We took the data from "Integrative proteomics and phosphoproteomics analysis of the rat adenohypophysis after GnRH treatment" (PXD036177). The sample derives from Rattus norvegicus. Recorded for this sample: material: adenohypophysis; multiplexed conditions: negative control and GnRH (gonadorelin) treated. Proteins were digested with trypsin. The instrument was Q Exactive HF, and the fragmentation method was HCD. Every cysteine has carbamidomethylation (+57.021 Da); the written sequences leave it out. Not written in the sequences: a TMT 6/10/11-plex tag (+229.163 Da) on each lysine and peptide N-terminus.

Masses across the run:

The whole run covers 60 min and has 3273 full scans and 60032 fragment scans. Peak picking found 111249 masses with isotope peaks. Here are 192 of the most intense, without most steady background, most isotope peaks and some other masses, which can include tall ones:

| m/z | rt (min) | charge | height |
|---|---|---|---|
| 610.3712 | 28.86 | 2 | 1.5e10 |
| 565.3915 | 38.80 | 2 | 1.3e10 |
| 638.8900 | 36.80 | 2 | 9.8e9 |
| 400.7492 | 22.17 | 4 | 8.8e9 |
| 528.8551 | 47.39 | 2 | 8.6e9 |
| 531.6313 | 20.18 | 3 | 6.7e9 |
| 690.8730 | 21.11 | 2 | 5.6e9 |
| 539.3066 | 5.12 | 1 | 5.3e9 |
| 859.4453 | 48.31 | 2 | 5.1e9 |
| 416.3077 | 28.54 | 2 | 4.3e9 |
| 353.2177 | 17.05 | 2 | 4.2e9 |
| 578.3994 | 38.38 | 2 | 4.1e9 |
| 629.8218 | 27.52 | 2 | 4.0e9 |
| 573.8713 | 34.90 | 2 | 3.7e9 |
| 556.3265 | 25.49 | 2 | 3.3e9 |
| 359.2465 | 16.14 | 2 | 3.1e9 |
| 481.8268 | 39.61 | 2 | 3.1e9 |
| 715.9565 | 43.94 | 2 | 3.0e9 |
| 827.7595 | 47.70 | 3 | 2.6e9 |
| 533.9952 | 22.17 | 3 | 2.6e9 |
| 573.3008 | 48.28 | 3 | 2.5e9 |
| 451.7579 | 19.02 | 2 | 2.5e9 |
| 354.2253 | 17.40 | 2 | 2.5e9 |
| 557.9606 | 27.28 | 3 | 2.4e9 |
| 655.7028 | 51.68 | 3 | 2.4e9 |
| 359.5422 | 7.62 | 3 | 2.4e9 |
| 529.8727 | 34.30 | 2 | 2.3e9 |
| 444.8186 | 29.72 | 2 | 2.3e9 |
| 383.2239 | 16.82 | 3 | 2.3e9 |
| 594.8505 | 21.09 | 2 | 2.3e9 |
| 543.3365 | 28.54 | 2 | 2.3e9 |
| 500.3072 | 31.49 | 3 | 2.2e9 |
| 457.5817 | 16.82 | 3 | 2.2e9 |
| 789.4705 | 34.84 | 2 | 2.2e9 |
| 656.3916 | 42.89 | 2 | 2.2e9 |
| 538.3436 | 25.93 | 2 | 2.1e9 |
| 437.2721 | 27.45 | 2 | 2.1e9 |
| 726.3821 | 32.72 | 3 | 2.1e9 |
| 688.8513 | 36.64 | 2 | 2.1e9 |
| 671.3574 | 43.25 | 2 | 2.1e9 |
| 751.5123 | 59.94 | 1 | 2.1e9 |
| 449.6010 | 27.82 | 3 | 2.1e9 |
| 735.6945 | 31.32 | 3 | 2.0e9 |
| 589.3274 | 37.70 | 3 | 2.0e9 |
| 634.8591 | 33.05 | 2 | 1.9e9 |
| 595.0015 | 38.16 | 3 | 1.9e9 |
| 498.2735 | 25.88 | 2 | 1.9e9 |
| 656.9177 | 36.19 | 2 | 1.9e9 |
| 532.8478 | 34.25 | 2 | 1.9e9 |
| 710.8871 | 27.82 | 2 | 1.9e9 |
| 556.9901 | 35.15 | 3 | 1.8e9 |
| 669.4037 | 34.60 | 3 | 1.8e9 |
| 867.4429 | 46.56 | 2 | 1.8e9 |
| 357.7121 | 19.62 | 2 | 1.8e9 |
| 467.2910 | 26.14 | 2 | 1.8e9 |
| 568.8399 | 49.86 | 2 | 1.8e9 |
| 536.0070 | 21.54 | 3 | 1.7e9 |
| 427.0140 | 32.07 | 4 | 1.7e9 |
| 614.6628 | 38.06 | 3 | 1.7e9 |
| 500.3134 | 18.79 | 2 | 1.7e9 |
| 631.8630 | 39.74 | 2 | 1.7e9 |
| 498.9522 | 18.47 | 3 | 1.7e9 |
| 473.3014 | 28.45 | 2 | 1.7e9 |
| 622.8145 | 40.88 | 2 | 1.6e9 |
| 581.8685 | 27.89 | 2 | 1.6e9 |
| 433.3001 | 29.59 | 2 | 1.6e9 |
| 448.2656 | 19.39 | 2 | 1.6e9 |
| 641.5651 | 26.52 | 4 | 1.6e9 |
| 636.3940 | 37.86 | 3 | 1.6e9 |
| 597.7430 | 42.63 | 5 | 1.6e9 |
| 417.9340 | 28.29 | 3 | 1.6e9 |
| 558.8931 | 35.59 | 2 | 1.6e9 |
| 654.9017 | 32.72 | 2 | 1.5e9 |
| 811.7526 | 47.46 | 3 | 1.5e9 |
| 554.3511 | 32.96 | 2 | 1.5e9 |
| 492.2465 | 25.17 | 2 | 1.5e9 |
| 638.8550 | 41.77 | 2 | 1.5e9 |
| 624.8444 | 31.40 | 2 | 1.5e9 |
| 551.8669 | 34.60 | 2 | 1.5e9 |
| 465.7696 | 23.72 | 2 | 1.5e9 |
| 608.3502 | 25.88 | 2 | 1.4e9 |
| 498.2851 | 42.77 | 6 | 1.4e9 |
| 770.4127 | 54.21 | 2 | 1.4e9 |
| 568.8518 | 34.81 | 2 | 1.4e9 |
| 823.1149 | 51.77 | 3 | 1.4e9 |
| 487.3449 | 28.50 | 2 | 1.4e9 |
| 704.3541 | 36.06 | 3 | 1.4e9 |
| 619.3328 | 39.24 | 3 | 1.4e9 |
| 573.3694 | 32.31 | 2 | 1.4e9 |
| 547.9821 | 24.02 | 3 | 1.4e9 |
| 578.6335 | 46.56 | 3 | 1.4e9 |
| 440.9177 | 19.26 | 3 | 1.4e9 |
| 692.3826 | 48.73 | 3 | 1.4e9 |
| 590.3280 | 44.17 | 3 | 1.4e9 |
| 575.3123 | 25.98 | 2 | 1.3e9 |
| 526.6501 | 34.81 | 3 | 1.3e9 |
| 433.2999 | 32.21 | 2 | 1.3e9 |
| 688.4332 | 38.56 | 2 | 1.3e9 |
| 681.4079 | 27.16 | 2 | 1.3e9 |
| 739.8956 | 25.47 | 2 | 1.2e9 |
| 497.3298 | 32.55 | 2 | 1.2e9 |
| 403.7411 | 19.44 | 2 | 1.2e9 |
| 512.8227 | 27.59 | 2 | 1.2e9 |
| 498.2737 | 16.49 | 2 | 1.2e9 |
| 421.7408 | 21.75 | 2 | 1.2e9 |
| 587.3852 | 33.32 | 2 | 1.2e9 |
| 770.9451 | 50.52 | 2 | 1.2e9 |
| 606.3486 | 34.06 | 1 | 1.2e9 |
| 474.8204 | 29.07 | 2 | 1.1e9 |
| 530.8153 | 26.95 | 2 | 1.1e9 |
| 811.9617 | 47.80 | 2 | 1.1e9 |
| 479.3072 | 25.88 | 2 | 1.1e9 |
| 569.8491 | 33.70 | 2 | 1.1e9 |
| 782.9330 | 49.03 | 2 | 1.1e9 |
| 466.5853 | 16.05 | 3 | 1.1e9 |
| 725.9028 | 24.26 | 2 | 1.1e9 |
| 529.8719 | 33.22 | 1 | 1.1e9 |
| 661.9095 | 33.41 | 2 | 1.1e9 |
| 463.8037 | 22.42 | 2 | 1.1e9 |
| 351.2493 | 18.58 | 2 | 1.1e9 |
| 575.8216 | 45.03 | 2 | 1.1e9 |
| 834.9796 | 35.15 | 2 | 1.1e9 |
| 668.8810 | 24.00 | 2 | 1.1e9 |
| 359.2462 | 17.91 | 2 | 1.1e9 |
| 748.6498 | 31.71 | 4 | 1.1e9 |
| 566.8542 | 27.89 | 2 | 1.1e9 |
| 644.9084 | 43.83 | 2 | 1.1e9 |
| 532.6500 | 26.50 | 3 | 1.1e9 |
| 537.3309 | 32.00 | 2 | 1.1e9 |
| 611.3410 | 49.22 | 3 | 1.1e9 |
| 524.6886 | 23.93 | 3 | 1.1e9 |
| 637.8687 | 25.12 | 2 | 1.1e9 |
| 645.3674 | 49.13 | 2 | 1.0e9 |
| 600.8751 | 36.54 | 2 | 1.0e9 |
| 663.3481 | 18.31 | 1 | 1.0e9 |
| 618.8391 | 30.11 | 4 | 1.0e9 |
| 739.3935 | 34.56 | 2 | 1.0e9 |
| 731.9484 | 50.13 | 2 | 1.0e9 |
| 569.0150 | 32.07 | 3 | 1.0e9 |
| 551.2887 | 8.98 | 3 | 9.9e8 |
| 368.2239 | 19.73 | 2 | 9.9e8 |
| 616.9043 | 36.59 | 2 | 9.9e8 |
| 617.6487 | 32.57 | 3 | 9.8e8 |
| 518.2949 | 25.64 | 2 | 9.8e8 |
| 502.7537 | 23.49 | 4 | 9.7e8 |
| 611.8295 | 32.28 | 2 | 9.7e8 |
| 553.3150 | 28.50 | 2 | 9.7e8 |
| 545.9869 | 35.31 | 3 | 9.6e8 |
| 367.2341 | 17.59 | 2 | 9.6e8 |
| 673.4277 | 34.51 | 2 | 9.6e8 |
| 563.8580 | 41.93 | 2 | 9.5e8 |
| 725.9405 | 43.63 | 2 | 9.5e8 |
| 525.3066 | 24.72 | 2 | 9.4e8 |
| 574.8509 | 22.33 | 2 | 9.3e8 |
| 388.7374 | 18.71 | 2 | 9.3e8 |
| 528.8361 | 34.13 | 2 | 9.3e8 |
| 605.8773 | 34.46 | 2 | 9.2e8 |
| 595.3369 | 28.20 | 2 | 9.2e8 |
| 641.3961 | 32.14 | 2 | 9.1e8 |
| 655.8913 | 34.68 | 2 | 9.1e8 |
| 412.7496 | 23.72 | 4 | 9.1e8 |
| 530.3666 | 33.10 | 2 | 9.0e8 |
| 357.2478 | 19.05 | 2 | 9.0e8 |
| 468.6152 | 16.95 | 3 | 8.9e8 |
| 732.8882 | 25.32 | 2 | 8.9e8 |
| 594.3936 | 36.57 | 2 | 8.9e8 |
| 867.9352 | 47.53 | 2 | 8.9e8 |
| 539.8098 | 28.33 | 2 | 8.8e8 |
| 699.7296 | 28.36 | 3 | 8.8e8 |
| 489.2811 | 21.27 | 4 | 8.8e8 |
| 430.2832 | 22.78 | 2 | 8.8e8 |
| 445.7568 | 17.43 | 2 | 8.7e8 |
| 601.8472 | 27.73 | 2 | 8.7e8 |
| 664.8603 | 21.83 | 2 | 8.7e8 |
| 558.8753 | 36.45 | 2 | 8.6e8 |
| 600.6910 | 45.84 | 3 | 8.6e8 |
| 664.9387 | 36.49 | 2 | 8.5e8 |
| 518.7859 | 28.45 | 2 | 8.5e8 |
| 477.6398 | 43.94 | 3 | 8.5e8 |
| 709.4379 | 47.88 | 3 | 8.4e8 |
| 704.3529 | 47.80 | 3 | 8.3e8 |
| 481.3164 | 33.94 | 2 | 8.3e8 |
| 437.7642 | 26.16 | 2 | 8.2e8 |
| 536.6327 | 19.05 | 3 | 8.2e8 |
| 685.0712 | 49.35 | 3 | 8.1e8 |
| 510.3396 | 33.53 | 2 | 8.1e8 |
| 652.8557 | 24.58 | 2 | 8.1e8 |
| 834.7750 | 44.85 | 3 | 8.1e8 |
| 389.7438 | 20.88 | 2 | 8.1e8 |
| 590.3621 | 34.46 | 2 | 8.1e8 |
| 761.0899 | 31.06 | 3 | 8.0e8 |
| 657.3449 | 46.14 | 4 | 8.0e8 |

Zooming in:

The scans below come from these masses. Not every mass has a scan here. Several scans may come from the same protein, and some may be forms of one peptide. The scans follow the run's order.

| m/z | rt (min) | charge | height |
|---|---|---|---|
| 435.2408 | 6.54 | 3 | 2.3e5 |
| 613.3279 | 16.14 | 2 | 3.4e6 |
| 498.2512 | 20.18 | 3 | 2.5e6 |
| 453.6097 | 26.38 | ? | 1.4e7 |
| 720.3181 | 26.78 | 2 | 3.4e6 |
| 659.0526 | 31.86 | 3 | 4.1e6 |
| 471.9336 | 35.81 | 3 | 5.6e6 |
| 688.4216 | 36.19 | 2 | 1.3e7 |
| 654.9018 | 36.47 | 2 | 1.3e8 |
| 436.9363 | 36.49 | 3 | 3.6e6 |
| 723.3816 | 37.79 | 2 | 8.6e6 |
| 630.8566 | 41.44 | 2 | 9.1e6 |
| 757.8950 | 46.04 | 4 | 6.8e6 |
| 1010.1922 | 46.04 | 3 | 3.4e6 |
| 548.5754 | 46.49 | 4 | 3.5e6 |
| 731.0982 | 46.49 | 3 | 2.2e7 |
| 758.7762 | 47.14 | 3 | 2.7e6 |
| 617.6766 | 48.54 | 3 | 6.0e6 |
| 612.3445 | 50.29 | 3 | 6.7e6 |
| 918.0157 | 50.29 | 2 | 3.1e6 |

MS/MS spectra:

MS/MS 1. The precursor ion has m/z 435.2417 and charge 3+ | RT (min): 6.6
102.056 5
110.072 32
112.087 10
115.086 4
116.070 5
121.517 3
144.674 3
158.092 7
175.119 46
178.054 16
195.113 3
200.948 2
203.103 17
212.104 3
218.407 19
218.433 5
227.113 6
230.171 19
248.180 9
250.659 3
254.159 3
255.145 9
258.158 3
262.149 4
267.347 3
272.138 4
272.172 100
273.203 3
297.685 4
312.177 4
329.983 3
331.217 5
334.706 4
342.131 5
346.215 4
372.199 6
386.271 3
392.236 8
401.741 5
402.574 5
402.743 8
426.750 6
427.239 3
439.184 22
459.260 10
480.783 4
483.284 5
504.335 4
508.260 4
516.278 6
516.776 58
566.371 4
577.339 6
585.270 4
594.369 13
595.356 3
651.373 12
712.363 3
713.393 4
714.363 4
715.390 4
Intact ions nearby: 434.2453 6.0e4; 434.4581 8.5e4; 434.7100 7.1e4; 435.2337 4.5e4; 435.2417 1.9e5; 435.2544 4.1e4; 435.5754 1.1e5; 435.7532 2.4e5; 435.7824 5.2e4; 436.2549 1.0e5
Suggested sequence: RAHPPEDPR
Est. probability: 95%
From: Double PHD fingers 2 (Dpf2, A0ABK0LDI8)
Ions assigned:
  102.056 imm(E)
  110.072 imm(H)
  112.087 imm(R-NH3)
  158.092 y1-NH3
  175.119 y1
  195.113 internal PP
  230.171 cleaved tag
  254.159 y2-H2O
  255.145 y2-NH3
  272.172 y2
  297.685 b3 2+
  342.131 internal PED
  346.215 b4 2+
  386.271 b1
  439.184 internal PPED
  459.260 b6 2+
  508.260 b7-NH3 2+
  516.776 b7 2+
  566.371 a3
  577.339 b3-NH3
  594.369 b3

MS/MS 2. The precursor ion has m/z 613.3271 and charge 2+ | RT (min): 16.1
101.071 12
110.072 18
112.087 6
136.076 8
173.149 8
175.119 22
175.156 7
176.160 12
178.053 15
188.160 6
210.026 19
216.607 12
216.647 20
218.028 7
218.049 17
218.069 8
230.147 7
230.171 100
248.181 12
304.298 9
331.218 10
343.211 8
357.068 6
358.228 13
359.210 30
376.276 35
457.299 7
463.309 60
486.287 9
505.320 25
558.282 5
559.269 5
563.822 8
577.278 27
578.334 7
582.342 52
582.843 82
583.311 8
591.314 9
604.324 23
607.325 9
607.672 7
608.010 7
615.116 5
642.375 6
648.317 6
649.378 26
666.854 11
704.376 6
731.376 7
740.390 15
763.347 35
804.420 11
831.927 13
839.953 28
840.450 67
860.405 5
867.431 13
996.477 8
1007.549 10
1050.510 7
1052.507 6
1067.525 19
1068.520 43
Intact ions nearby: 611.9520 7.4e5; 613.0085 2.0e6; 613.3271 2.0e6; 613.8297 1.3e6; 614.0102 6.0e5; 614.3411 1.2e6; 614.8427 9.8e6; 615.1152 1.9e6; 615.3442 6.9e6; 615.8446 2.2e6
Suggested sequence: unassigned

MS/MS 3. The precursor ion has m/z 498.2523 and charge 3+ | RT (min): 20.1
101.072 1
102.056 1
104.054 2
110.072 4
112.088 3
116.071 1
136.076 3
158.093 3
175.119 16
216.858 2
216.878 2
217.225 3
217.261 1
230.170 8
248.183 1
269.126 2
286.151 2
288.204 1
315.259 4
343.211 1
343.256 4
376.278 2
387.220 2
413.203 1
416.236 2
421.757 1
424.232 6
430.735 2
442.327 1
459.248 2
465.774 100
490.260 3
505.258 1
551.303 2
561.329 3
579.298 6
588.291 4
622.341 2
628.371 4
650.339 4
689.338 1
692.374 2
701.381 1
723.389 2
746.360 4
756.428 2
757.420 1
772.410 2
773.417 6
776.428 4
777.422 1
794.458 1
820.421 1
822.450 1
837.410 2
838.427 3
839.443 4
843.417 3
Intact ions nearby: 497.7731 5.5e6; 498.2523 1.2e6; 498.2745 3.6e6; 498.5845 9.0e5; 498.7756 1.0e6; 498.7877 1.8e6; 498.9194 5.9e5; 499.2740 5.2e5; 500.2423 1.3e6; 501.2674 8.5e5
Suggested sequence: EGYAPGTEFHR
Est. probability: 99%
From: Caspase-2 (Casp2, P55215)
Ions assigned:
  102.056 imm(E)
  110.072 imm(H)
  112.088 imm(R-NH3)
  136.076 imm(Y)
  158.093 y1-NH3
  175.119 y1
  230.170 cleaved tag
  413.203 y7-H2O 2+
  416.236 b2
  459.248 y3
  551.303 a3
  579.298 b3
  588.291 y4
  622.341 a4
  650.339 b4
  689.338 y5
  746.360 y6
  843.417 y7

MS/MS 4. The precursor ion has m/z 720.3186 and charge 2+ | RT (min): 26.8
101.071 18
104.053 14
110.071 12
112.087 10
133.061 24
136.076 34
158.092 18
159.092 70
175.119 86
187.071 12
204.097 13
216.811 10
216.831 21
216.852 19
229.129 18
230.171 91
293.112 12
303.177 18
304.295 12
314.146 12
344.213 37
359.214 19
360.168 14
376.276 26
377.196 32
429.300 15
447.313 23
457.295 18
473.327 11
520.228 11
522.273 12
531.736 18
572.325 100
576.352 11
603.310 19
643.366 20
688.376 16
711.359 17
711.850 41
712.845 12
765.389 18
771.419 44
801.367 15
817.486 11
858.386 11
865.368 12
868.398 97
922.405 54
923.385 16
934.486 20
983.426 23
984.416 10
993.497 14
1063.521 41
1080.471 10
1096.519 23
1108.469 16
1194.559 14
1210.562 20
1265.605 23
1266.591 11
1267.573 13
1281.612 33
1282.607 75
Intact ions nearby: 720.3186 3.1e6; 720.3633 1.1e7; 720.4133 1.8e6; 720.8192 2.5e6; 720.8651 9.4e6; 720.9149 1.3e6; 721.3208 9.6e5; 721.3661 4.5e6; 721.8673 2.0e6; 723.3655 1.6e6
Suggested sequence: CVNM(ox)DGWQAN
Est. probability: 80%
From: S-adenosylhomocysteine hydrolase-like protein 1 (Ahcyl1, B5DFN2), if the peptide is right
Ions assigned:
  101.071 imm(Q)
  104.053 imm(M)
  133.061 y1
  159.092 imm(W)
  187.071 y2-NH3
  204.097 y2
  230.171 cleaved tag
  314.146 y3-H2O
  603.310 b3
  865.368 b5
  922.405 b6
  1080.471 a7
  1108.469 b7

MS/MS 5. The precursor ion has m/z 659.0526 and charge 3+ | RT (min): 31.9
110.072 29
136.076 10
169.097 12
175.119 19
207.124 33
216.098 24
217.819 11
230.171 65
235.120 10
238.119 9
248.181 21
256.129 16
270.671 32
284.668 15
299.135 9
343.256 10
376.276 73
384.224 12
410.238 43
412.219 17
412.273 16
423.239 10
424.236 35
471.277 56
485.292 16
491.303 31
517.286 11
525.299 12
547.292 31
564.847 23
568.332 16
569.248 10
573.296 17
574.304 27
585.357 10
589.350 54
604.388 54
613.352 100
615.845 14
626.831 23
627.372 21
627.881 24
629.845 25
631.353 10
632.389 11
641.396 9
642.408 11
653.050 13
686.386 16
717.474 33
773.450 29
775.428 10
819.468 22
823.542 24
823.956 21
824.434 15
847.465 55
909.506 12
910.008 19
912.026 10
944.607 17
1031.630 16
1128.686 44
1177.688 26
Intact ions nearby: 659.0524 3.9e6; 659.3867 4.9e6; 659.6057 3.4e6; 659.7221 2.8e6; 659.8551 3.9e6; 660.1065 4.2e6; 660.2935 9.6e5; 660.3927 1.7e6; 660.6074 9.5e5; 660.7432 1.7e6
Suggested sequence: PSAQPHPSGGLIIDK
Est. probability: 99%
From: PDZ and LIM domain protein 1 (Pdlim1, P52944)
Ions assigned:
  110.072 imm(H)
  230.171 cleaved tag
  299.135 internal PSGG
  376.276 y1
  412.219 internal PSGGL
  424.236 b6 2+
  485.292 b3
  491.303 y2
  564.847 y9 2+
  573.296 b10 2+
  585.357 a4
  604.388 y3
  613.352 b4
  629.845 b11 2+
  653.050 prec-H2O 3+
  686.386 b12 2+
  717.474 y4
  819.468 a6
  847.465 b6
  944.607 y7
  1031.630 y8
  1128.686 y9

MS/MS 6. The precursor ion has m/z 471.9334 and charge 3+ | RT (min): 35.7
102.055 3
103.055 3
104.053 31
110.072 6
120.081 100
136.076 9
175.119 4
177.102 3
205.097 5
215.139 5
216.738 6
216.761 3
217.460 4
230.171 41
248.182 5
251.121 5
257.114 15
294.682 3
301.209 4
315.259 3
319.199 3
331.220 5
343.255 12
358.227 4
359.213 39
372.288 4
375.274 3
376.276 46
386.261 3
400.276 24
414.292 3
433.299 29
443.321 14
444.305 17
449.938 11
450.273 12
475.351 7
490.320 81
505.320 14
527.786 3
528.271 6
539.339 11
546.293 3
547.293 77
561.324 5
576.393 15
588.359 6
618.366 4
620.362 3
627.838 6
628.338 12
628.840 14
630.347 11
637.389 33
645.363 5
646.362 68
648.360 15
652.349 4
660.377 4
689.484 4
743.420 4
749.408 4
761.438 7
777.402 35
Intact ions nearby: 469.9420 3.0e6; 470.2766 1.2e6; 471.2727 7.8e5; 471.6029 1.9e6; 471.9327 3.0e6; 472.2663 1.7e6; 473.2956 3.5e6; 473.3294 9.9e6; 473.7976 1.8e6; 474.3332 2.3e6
Suggested sequence: TTDVMFGGK
Est. probability: 99%
From: S-adenosylhomocysteine hydrolase-like protein 1 (Ahcyl1, B5DFN2)
Ions assigned:
  104.053 imm(M)
  120.081 imm(F)
  177.102 internal FG-CO
  205.097 internal FG
  230.171 cleaved tag
  319.199 y4 2+
  331.220 b1
  376.276 y1
  433.299 y2
  490.320 y3
  547.293 b3
  618.366 a4
  620.362 y4-NH3
  637.389 y4
  646.362 b4
  749.408 a5
  777.402 b5

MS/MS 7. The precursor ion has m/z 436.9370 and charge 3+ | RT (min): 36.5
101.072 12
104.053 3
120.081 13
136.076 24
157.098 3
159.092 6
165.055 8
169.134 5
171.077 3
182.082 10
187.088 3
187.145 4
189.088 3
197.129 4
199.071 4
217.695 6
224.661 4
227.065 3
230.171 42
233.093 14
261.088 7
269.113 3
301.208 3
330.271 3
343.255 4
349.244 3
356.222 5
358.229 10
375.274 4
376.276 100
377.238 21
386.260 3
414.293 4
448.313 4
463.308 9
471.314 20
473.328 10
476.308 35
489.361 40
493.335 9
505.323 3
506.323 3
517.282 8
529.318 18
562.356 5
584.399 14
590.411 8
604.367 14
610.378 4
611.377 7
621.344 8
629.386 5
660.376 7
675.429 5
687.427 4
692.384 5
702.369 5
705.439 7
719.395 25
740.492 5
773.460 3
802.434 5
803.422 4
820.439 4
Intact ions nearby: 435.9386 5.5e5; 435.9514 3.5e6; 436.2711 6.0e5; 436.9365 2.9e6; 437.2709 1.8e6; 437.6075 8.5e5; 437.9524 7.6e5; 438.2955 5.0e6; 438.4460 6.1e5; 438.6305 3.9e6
Suggested sequence: FVQDTLK
Est. probability: 99%
From: Trafficking protein particle complex subunit 3 (Trappc3, Q5U1Z2)
Ions assigned:
  101.072 imm(Q)
  120.081 imm(F)
  230.171 cleaved tag
  349.244 a1
  376.276 y1
  377.238 b1
  448.313 a2
  476.308 b2
  489.361 y2
  590.411 y3
  604.367 b3
  687.427 y4-H2O
  702.369 b4-NH3
  705.439 y4
  719.395 b4
  802.434 b5-H2O
  803.422 b5-NH3
  820.439 b5

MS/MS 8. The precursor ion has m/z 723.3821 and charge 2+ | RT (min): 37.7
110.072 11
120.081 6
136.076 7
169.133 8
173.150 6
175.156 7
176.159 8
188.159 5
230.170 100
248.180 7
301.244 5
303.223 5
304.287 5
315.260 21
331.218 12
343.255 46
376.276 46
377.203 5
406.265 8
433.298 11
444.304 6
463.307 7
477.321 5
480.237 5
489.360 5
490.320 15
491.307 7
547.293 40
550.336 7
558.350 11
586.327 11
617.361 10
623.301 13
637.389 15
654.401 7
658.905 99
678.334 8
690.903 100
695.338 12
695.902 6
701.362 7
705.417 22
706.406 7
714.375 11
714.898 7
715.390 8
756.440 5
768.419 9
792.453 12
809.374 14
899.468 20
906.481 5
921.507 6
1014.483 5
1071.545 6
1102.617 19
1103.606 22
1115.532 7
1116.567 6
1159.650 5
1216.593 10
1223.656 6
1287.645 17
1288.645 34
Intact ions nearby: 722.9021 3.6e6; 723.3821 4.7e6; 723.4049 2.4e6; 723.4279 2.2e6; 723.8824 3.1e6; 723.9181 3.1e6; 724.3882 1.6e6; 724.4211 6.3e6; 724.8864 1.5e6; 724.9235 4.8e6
Suggested sequence: TTDMMFGGK
Est. probability: 99%
From: a variant or close relative of S-adenosylhomocysteine hydrolase-like protein 1 (Ahcyl1, B5DFN2)
Ions assigned:
  120.081 imm(F)
  230.170 cleaved tag
  303.223 a1
  331.218 b1
  376.276 y1
  433.298 y2
  490.320 y3
  547.293 b3
  637.389 y4
  678.334 b4
  714.375 prec-H2O 2+
  768.419 y5
  809.374 b5
  899.468 y6
  1115.532 y8

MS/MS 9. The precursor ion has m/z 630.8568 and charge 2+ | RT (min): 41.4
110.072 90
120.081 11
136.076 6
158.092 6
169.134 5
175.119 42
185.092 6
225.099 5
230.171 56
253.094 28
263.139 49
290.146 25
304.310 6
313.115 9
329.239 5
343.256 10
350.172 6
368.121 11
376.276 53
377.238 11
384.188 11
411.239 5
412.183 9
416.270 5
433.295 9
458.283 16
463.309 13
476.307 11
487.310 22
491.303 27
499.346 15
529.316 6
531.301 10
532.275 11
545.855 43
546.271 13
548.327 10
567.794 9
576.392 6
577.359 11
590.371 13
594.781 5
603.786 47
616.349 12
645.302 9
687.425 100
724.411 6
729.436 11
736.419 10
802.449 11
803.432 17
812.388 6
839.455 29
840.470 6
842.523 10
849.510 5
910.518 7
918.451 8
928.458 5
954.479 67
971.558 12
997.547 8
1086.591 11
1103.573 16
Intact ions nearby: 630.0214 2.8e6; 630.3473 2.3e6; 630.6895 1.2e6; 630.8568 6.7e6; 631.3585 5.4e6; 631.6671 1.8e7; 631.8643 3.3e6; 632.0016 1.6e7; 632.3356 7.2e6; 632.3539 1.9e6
Suggested sequence: LDASILEDR
Est. probability: 99%
From: Double PHD fingers 2 (Dpf2, A0ABK0LDI8)
Ions assigned:
  158.092 y1-NH3
  175.119 y1
  230.171 cleaved tag
  290.146 y2
  343.256 b1
  458.283 b2
  529.316 b3
  532.275 y4
  616.349 b4
  729.436 b5
  803.432 y7
  842.523 b6
  918.451 y8
  971.558 b7
  1086.591 b8

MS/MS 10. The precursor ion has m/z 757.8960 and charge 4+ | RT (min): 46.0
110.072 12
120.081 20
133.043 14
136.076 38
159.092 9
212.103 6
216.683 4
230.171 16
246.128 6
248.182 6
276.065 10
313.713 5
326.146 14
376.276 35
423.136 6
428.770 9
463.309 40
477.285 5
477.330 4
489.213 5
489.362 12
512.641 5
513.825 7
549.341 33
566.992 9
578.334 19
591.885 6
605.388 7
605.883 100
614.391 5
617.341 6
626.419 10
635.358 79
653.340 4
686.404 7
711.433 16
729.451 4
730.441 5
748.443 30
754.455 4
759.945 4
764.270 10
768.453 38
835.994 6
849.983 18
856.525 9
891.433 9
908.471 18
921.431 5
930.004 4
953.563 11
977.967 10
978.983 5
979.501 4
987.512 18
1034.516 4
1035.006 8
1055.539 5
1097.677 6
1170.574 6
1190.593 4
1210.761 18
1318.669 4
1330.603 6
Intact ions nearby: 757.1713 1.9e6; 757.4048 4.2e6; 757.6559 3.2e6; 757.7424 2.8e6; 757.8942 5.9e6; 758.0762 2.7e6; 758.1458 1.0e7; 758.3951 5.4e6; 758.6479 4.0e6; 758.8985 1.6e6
Suggested sequence: KGPDGLALPNNYCDFCLGDSK
Est. probability: 99%
From: Double PHD fingers 2 (Dpf2, A0ABK0LDI8)
Ions assigned:
  120.081 imm(F)
  133.043 imm(C(cam))
  136.076 imm(Y)
  212.103 internal PN
  230.171 cleaved tag
  276.065 internal CD
  326.146 internal PNN
  376.276 y1
  423.136 internal CDF
  428.770 b4 2+
  463.309 y2
  489.213 internal PNNY
  513.825 b6 2+
  549.341 b7 2+
  578.334 y3
  605.883 b8 2+
  617.341 y4-H2O
  635.358 y4
  711.433 b10 2+
  730.441 y5-H2O
  748.443 y5
  759.945 b11-NH3 2+
  764.270 internal PNNYCD
  768.453 b11 2+
  849.983 b12 2+
  856.525 b4
  908.471 y6
  930.004 b13 2+
  987.512 b14 2+
  1055.539 y7
  1097.677 b7
  1170.574 y8
  1210.761 b8
  1330.603 y9

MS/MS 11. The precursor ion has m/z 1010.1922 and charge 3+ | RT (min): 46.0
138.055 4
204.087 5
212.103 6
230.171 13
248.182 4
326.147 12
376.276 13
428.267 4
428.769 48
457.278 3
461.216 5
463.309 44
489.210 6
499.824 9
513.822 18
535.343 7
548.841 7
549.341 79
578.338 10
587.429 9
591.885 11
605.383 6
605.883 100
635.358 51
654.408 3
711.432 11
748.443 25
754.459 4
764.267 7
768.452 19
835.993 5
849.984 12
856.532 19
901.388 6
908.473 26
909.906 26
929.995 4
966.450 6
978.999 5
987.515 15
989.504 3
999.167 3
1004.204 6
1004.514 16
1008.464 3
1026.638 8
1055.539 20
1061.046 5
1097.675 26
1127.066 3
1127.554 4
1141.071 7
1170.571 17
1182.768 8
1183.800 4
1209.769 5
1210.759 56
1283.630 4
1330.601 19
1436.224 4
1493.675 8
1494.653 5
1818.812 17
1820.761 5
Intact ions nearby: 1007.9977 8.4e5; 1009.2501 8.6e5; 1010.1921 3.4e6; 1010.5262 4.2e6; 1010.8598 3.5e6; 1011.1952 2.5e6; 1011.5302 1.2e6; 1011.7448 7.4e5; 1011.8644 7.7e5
The same neutral mass as scan 10, at another charge and at about the same time. Recurring here: scan 10's y2, y3, y4, y5, y6, y7, y8 and y9.
Suggested sequence: KGPDGLALPNNYCDFCLGDSK
Est. probability: 99%
From: Double PHD fingers 2 (Dpf2, A0ABK0LDI8)
Ions assigned:
  212.103 internal PN
  230.171 cleaved tag
  326.147 internal PNN
  376.276 y1
  428.769 b4 2+
  457.278 b5 2+
  463.309 y2
  489.210 internal PNNY
  513.822 b6 2+
  549.341 b7 2+
  578.338 y3
  587.429 b1
  605.883 b8 2+
  635.358 y4
  654.408 b9 2+
  711.432 b10 2+
  748.443 y5
  764.267 internal PNNYCD
  768.452 b11 2+
  849.984 b12 2+
  856.532 b4
  901.388 y13-NH3 2+
  908.473 y6
  909.906 y13 2+
  929.995 b13 2+
  966.450 y14 2+
  978.999 b14-NH3 2+
  987.515 b14 2+
  1004.514 prec-NH3 3+
  1026.638 b6
  1055.539 y7
  1061.046 b15 2+
  1097.675 b7
  1141.071 b16 2+
  1170.571 y8
  1182.768 a8
  1210.759 b8
  1283.630 b19 2+
  1330.601 y9
  1493.675 y10
  1818.812 y13

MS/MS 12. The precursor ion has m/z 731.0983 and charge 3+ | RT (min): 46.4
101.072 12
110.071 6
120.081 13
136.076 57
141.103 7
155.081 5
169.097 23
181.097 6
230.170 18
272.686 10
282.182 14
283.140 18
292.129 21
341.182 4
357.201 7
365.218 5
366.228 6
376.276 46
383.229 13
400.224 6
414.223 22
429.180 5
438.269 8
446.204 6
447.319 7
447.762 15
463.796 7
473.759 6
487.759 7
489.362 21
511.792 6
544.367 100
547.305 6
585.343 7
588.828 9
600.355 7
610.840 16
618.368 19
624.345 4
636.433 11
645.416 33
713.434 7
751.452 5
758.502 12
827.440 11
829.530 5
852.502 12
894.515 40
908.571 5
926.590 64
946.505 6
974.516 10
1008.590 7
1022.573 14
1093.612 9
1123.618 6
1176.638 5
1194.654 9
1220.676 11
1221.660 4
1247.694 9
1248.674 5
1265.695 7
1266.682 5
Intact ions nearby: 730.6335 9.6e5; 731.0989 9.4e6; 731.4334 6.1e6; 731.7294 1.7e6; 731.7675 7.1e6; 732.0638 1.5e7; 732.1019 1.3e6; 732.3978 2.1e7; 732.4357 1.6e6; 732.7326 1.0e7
Suggested sequence: ISSTLYQATAPALTPAK
Est. probability: 99%
From: Dolichyl-diphosphooligosaccharide--protein glycosyltransferase subunit KCP2 (Krtcap2, B2RZC9)
Ions assigned:
  101.072 imm(Q)
  136.076 imm(Y)
  141.103 internal AP-CO
  169.097 internal AP
  230.170 cleaved tag
  272.686 y3 2+
  282.182 internal PAL
  292.129 internal YQ
  341.182 internal ATAP
  376.276 y1
  383.229 internal PALT
  447.319 y2
  463.796 y7 2+
  544.367 y3
  600.355 b4-H2O
  618.368 b4
  645.416 y4
  713.434 b5-H2O
  758.502 y5
  829.530 y6
  894.515 b6
  908.571 y7-H2O
  926.590 y7
  1022.573 b7
  1093.612 b8
  1176.638 b9-H2O
  1194.654 b9
  1247.694 b10-H2O
  1248.674 b10-NH3
  1265.695 b10

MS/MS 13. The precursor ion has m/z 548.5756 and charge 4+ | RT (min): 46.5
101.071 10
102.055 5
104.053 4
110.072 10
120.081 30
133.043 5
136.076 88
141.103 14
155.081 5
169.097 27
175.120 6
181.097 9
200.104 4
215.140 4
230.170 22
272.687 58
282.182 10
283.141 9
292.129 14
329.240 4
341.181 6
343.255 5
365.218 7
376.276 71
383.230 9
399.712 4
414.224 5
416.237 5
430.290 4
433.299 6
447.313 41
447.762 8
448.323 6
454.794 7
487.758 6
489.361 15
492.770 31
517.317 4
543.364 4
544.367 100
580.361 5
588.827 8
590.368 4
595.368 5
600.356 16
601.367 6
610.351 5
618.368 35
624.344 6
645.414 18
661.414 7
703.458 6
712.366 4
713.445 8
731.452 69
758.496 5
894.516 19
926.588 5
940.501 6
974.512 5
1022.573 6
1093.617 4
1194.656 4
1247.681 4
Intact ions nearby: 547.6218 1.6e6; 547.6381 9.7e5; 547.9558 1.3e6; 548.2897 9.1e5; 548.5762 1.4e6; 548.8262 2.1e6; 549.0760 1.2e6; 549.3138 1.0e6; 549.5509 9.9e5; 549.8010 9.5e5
The same neutral mass as scan 12, in a different charge state and at about the same time. Shared peaks include that scan's b9, y1, y2, y3, y3 2+, y4, y5 and y7.
Suggested sequence: ISSTLYQATAPALTPAK
Est. probability: 99%
From: Dolichyl-diphosphooligosaccharide--protein glycosyltransferase subunit KCP2 (Krtcap2, B2RZC9)
Ions assigned:
  101.071 imm(Q)
  136.076 imm(Y)
  141.103 internal AP-CO
  169.097 internal AP
  200.104 internal QA
  215.140 internal TL
  230.170 cleaved tag
  272.687 y3 2+
  282.182 internal PAL
  292.129 internal YQ
  341.181 internal ATAP
  343.255 b1
  376.276 y1
  383.230 internal PALT
  430.290 b2
  447.313 y2
  454.794 y7-H2O 2+
  517.317 b3
  544.367 y3
  590.368 a4
  600.356 b4-H2O
  618.368 b4
  645.414 y4
  703.458 a5
  713.445 b5-H2O
  731.452 b5
  758.496 y5
  894.516 b6
  926.588 y7
  1022.573 b7
  1093.617 b8
  1194.656 b9
  1247.681 b10-H2O

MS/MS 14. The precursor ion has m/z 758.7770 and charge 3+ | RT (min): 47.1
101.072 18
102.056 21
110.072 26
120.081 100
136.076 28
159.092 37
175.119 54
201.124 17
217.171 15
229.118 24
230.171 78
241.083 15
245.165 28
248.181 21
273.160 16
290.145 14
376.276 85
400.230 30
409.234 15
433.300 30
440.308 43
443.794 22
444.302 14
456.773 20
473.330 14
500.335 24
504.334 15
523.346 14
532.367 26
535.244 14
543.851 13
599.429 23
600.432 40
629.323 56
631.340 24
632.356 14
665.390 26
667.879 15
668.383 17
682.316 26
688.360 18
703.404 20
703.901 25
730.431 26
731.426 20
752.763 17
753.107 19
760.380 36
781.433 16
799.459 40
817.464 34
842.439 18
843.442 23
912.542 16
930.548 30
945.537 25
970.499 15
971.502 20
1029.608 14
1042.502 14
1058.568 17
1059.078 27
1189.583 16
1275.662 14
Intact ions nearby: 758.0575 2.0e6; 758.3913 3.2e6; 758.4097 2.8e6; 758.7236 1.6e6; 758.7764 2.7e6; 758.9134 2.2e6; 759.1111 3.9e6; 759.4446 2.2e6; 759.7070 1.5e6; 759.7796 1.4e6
Suggested sequence: KEGLISQDGSSLEALLR
Est. probability: 90%
From: Double PHD fingers 2 (Dpf2, A0ABK0LDI8)
Ions assigned:
  101.072 imm(Q)
  102.056 imm(E)
  175.119 y1
  230.171 cleaved tag
  443.794 b4 2+
  500.335 b5 2+
  543.851 b6 2+
  629.323 y12-H2O 2+
  665.390 b8 2+
  753.107 prec-NH3 3+
  945.537 y9
  1275.662 y12

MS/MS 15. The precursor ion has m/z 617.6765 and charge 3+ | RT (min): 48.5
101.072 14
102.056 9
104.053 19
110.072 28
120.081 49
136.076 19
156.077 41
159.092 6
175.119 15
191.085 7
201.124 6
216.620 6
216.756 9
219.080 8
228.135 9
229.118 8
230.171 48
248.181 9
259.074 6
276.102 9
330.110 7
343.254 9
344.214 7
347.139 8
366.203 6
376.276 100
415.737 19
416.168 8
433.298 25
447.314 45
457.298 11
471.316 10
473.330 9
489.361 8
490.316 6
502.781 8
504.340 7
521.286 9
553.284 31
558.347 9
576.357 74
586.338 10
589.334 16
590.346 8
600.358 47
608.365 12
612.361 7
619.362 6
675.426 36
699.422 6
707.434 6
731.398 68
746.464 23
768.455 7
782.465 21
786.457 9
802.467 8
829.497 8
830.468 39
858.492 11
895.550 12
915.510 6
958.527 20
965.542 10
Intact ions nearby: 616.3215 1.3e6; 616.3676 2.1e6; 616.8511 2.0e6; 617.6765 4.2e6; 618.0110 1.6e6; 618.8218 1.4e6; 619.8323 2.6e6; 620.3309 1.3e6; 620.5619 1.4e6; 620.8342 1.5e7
Suggested sequence: GALEMVQM(ox)AVEAK
Est. probability: 99%
From: Trafficking protein particle complex subunit 3 (Trappc3, Q5U1Z2)
Ions assigned:
  101.072 imm(Q)
  102.056 imm(E)
  104.053 imm(M)
  191.085 internal M(ox)A-CO
  201.124 internal VE-CO
  219.080 internal M(ox)A
  228.135 internal VQ
  229.118 internal VE
  230.171 cleaved tag
  276.102 internal QM(ox)
  347.139 internal QM(ox)A
  376.276 y1
  447.314 y2
  471.316 b3
  558.347 y3-H2O
  576.357 y3
  600.358 b4
  675.426 y4
  731.398 b5
  746.464 y5
  802.467 a6
  829.497 y6-CH4SO
  830.468 b6
  958.527 b7

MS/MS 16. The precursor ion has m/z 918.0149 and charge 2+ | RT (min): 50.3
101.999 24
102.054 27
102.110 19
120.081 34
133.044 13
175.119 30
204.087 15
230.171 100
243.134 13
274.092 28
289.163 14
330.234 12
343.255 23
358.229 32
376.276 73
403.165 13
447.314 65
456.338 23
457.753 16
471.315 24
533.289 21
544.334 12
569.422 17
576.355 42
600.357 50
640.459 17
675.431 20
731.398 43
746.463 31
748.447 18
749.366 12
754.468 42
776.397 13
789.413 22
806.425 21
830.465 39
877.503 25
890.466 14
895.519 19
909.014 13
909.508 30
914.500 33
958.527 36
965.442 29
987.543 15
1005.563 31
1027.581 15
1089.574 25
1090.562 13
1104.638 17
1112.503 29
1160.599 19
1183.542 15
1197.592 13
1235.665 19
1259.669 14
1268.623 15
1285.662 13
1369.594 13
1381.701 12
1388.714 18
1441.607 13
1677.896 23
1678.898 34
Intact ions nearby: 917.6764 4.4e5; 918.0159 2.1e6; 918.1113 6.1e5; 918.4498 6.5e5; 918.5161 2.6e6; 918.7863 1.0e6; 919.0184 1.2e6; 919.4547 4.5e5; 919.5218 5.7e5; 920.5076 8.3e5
Against scan 15, this peptide measures about 15.99 Da lighter. Shared peaks include scan 15's b5, b6, b7, y1, y2, y3, y4 and y5.
Suggested sequence: GALEMVQMAVEAK
Est. probability: 99%
From: Trafficking protein particle complex subunit 3 (Trappc3, Q5U1Z2)
Ions assigned:
  102.054 imm(E)
  230.171 cleaved tag
  243.134 internal LE
  330.234 a2
  358.229 b2
  376.276 y1
  447.314 y2
  471.315 b3
  576.355 y3
  600.357 b4
  675.431 y4
  731.398 b5
  746.463 y5
  830.465 b6
  877.503 y6
  909.014 prec-H2O 2+
  909.508 prec-NH3 2+
  958.527 b7
  987.543 y7-H2O
  1005.563 y7
  1089.574 b8
  1104.638 y8
  1160.599 b9
  1235.665 y9
  1259.669 b10
  1388.714 b11
Probably co-isolated: VGTGPICLEEVDAAFTDTDCVVR, 3+, precursor 918.45. Ions: y1 175.119, y4 533.289, b4 544.334, y6 749.366, b6 754.468, b7 914.500, y8 965.442, b8 1027.581, y9 1112.503, y10 1183.542, b10 1285.662

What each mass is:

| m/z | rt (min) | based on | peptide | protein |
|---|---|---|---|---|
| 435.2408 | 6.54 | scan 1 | RAHPPEDPR | Dpf2 |
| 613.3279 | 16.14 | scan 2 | unassigned | - |
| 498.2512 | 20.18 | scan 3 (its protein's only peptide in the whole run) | EGYAPGTEFHR | Casp2 (rests on one peptide) |
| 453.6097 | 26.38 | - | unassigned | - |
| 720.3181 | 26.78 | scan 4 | CVNM(ox)DGWQAN (uncertain) | Ahcyl1, if the peptide is right |
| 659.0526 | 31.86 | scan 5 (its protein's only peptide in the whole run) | PSAQPHPSGGLIIDK | Pdlim1 (rests on one peptide) |
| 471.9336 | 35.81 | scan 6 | TTDVMFGGK | Ahcyl1 |
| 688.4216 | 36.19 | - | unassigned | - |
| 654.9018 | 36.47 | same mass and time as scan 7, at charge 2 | FVQDTLK | Trappc3 |
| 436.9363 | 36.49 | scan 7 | FVQDTLK | Trappc3 |
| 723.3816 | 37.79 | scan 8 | TTDMMFGGK | a variant or close relative of Ahcyl1 |
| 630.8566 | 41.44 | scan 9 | LDASILEDR | Dpf2 |
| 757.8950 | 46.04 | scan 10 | KGPDGLALPNNYCDFCLGDSK | Dpf2 |
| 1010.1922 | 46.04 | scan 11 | KGPDGLALPNNYCDFCLGDSK | Dpf2 |
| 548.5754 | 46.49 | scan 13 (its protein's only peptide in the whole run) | ISSTLYQATAPALTPAK | Krtcap2 (rests on one peptide) |
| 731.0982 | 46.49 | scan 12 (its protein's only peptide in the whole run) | ISSTLYQATAPALTPAK | Krtcap2 (rests on one peptide) |
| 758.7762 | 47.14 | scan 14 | KEGLISQDGSSLEALLR | Dpf2 |
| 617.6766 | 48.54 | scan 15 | GALEMVQM(ox)AVEAK | Trappc3 |
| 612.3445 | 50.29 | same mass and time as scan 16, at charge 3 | GALEMVQMAVEAK | Trappc3 |
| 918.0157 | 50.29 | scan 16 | GALEMVQMAVEAK | Trappc3 |

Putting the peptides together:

- Scans 1, 9, 10, 11 and 14: 4 peptides of Double PHD fingers 2 (Dpf2, A0ABK0LDI8). These scans cover residues 84-92, 108-124, 197-205 and 275-295 of its 405 residues.
- Scans 6 and 8: 2 peptides of S-adenosylhomocysteine hydrolase-like protein 1 (Ahcyl1, B5DFN2) or of its close relatives. Scan 4 may belong here too.
- Scans 7, 15 and 16: 2 peptides of Trafficking protein particle complex subunit 3 (Trappc3, Q5U1Z2). These scans cover residues 137-156 of its 180 residues.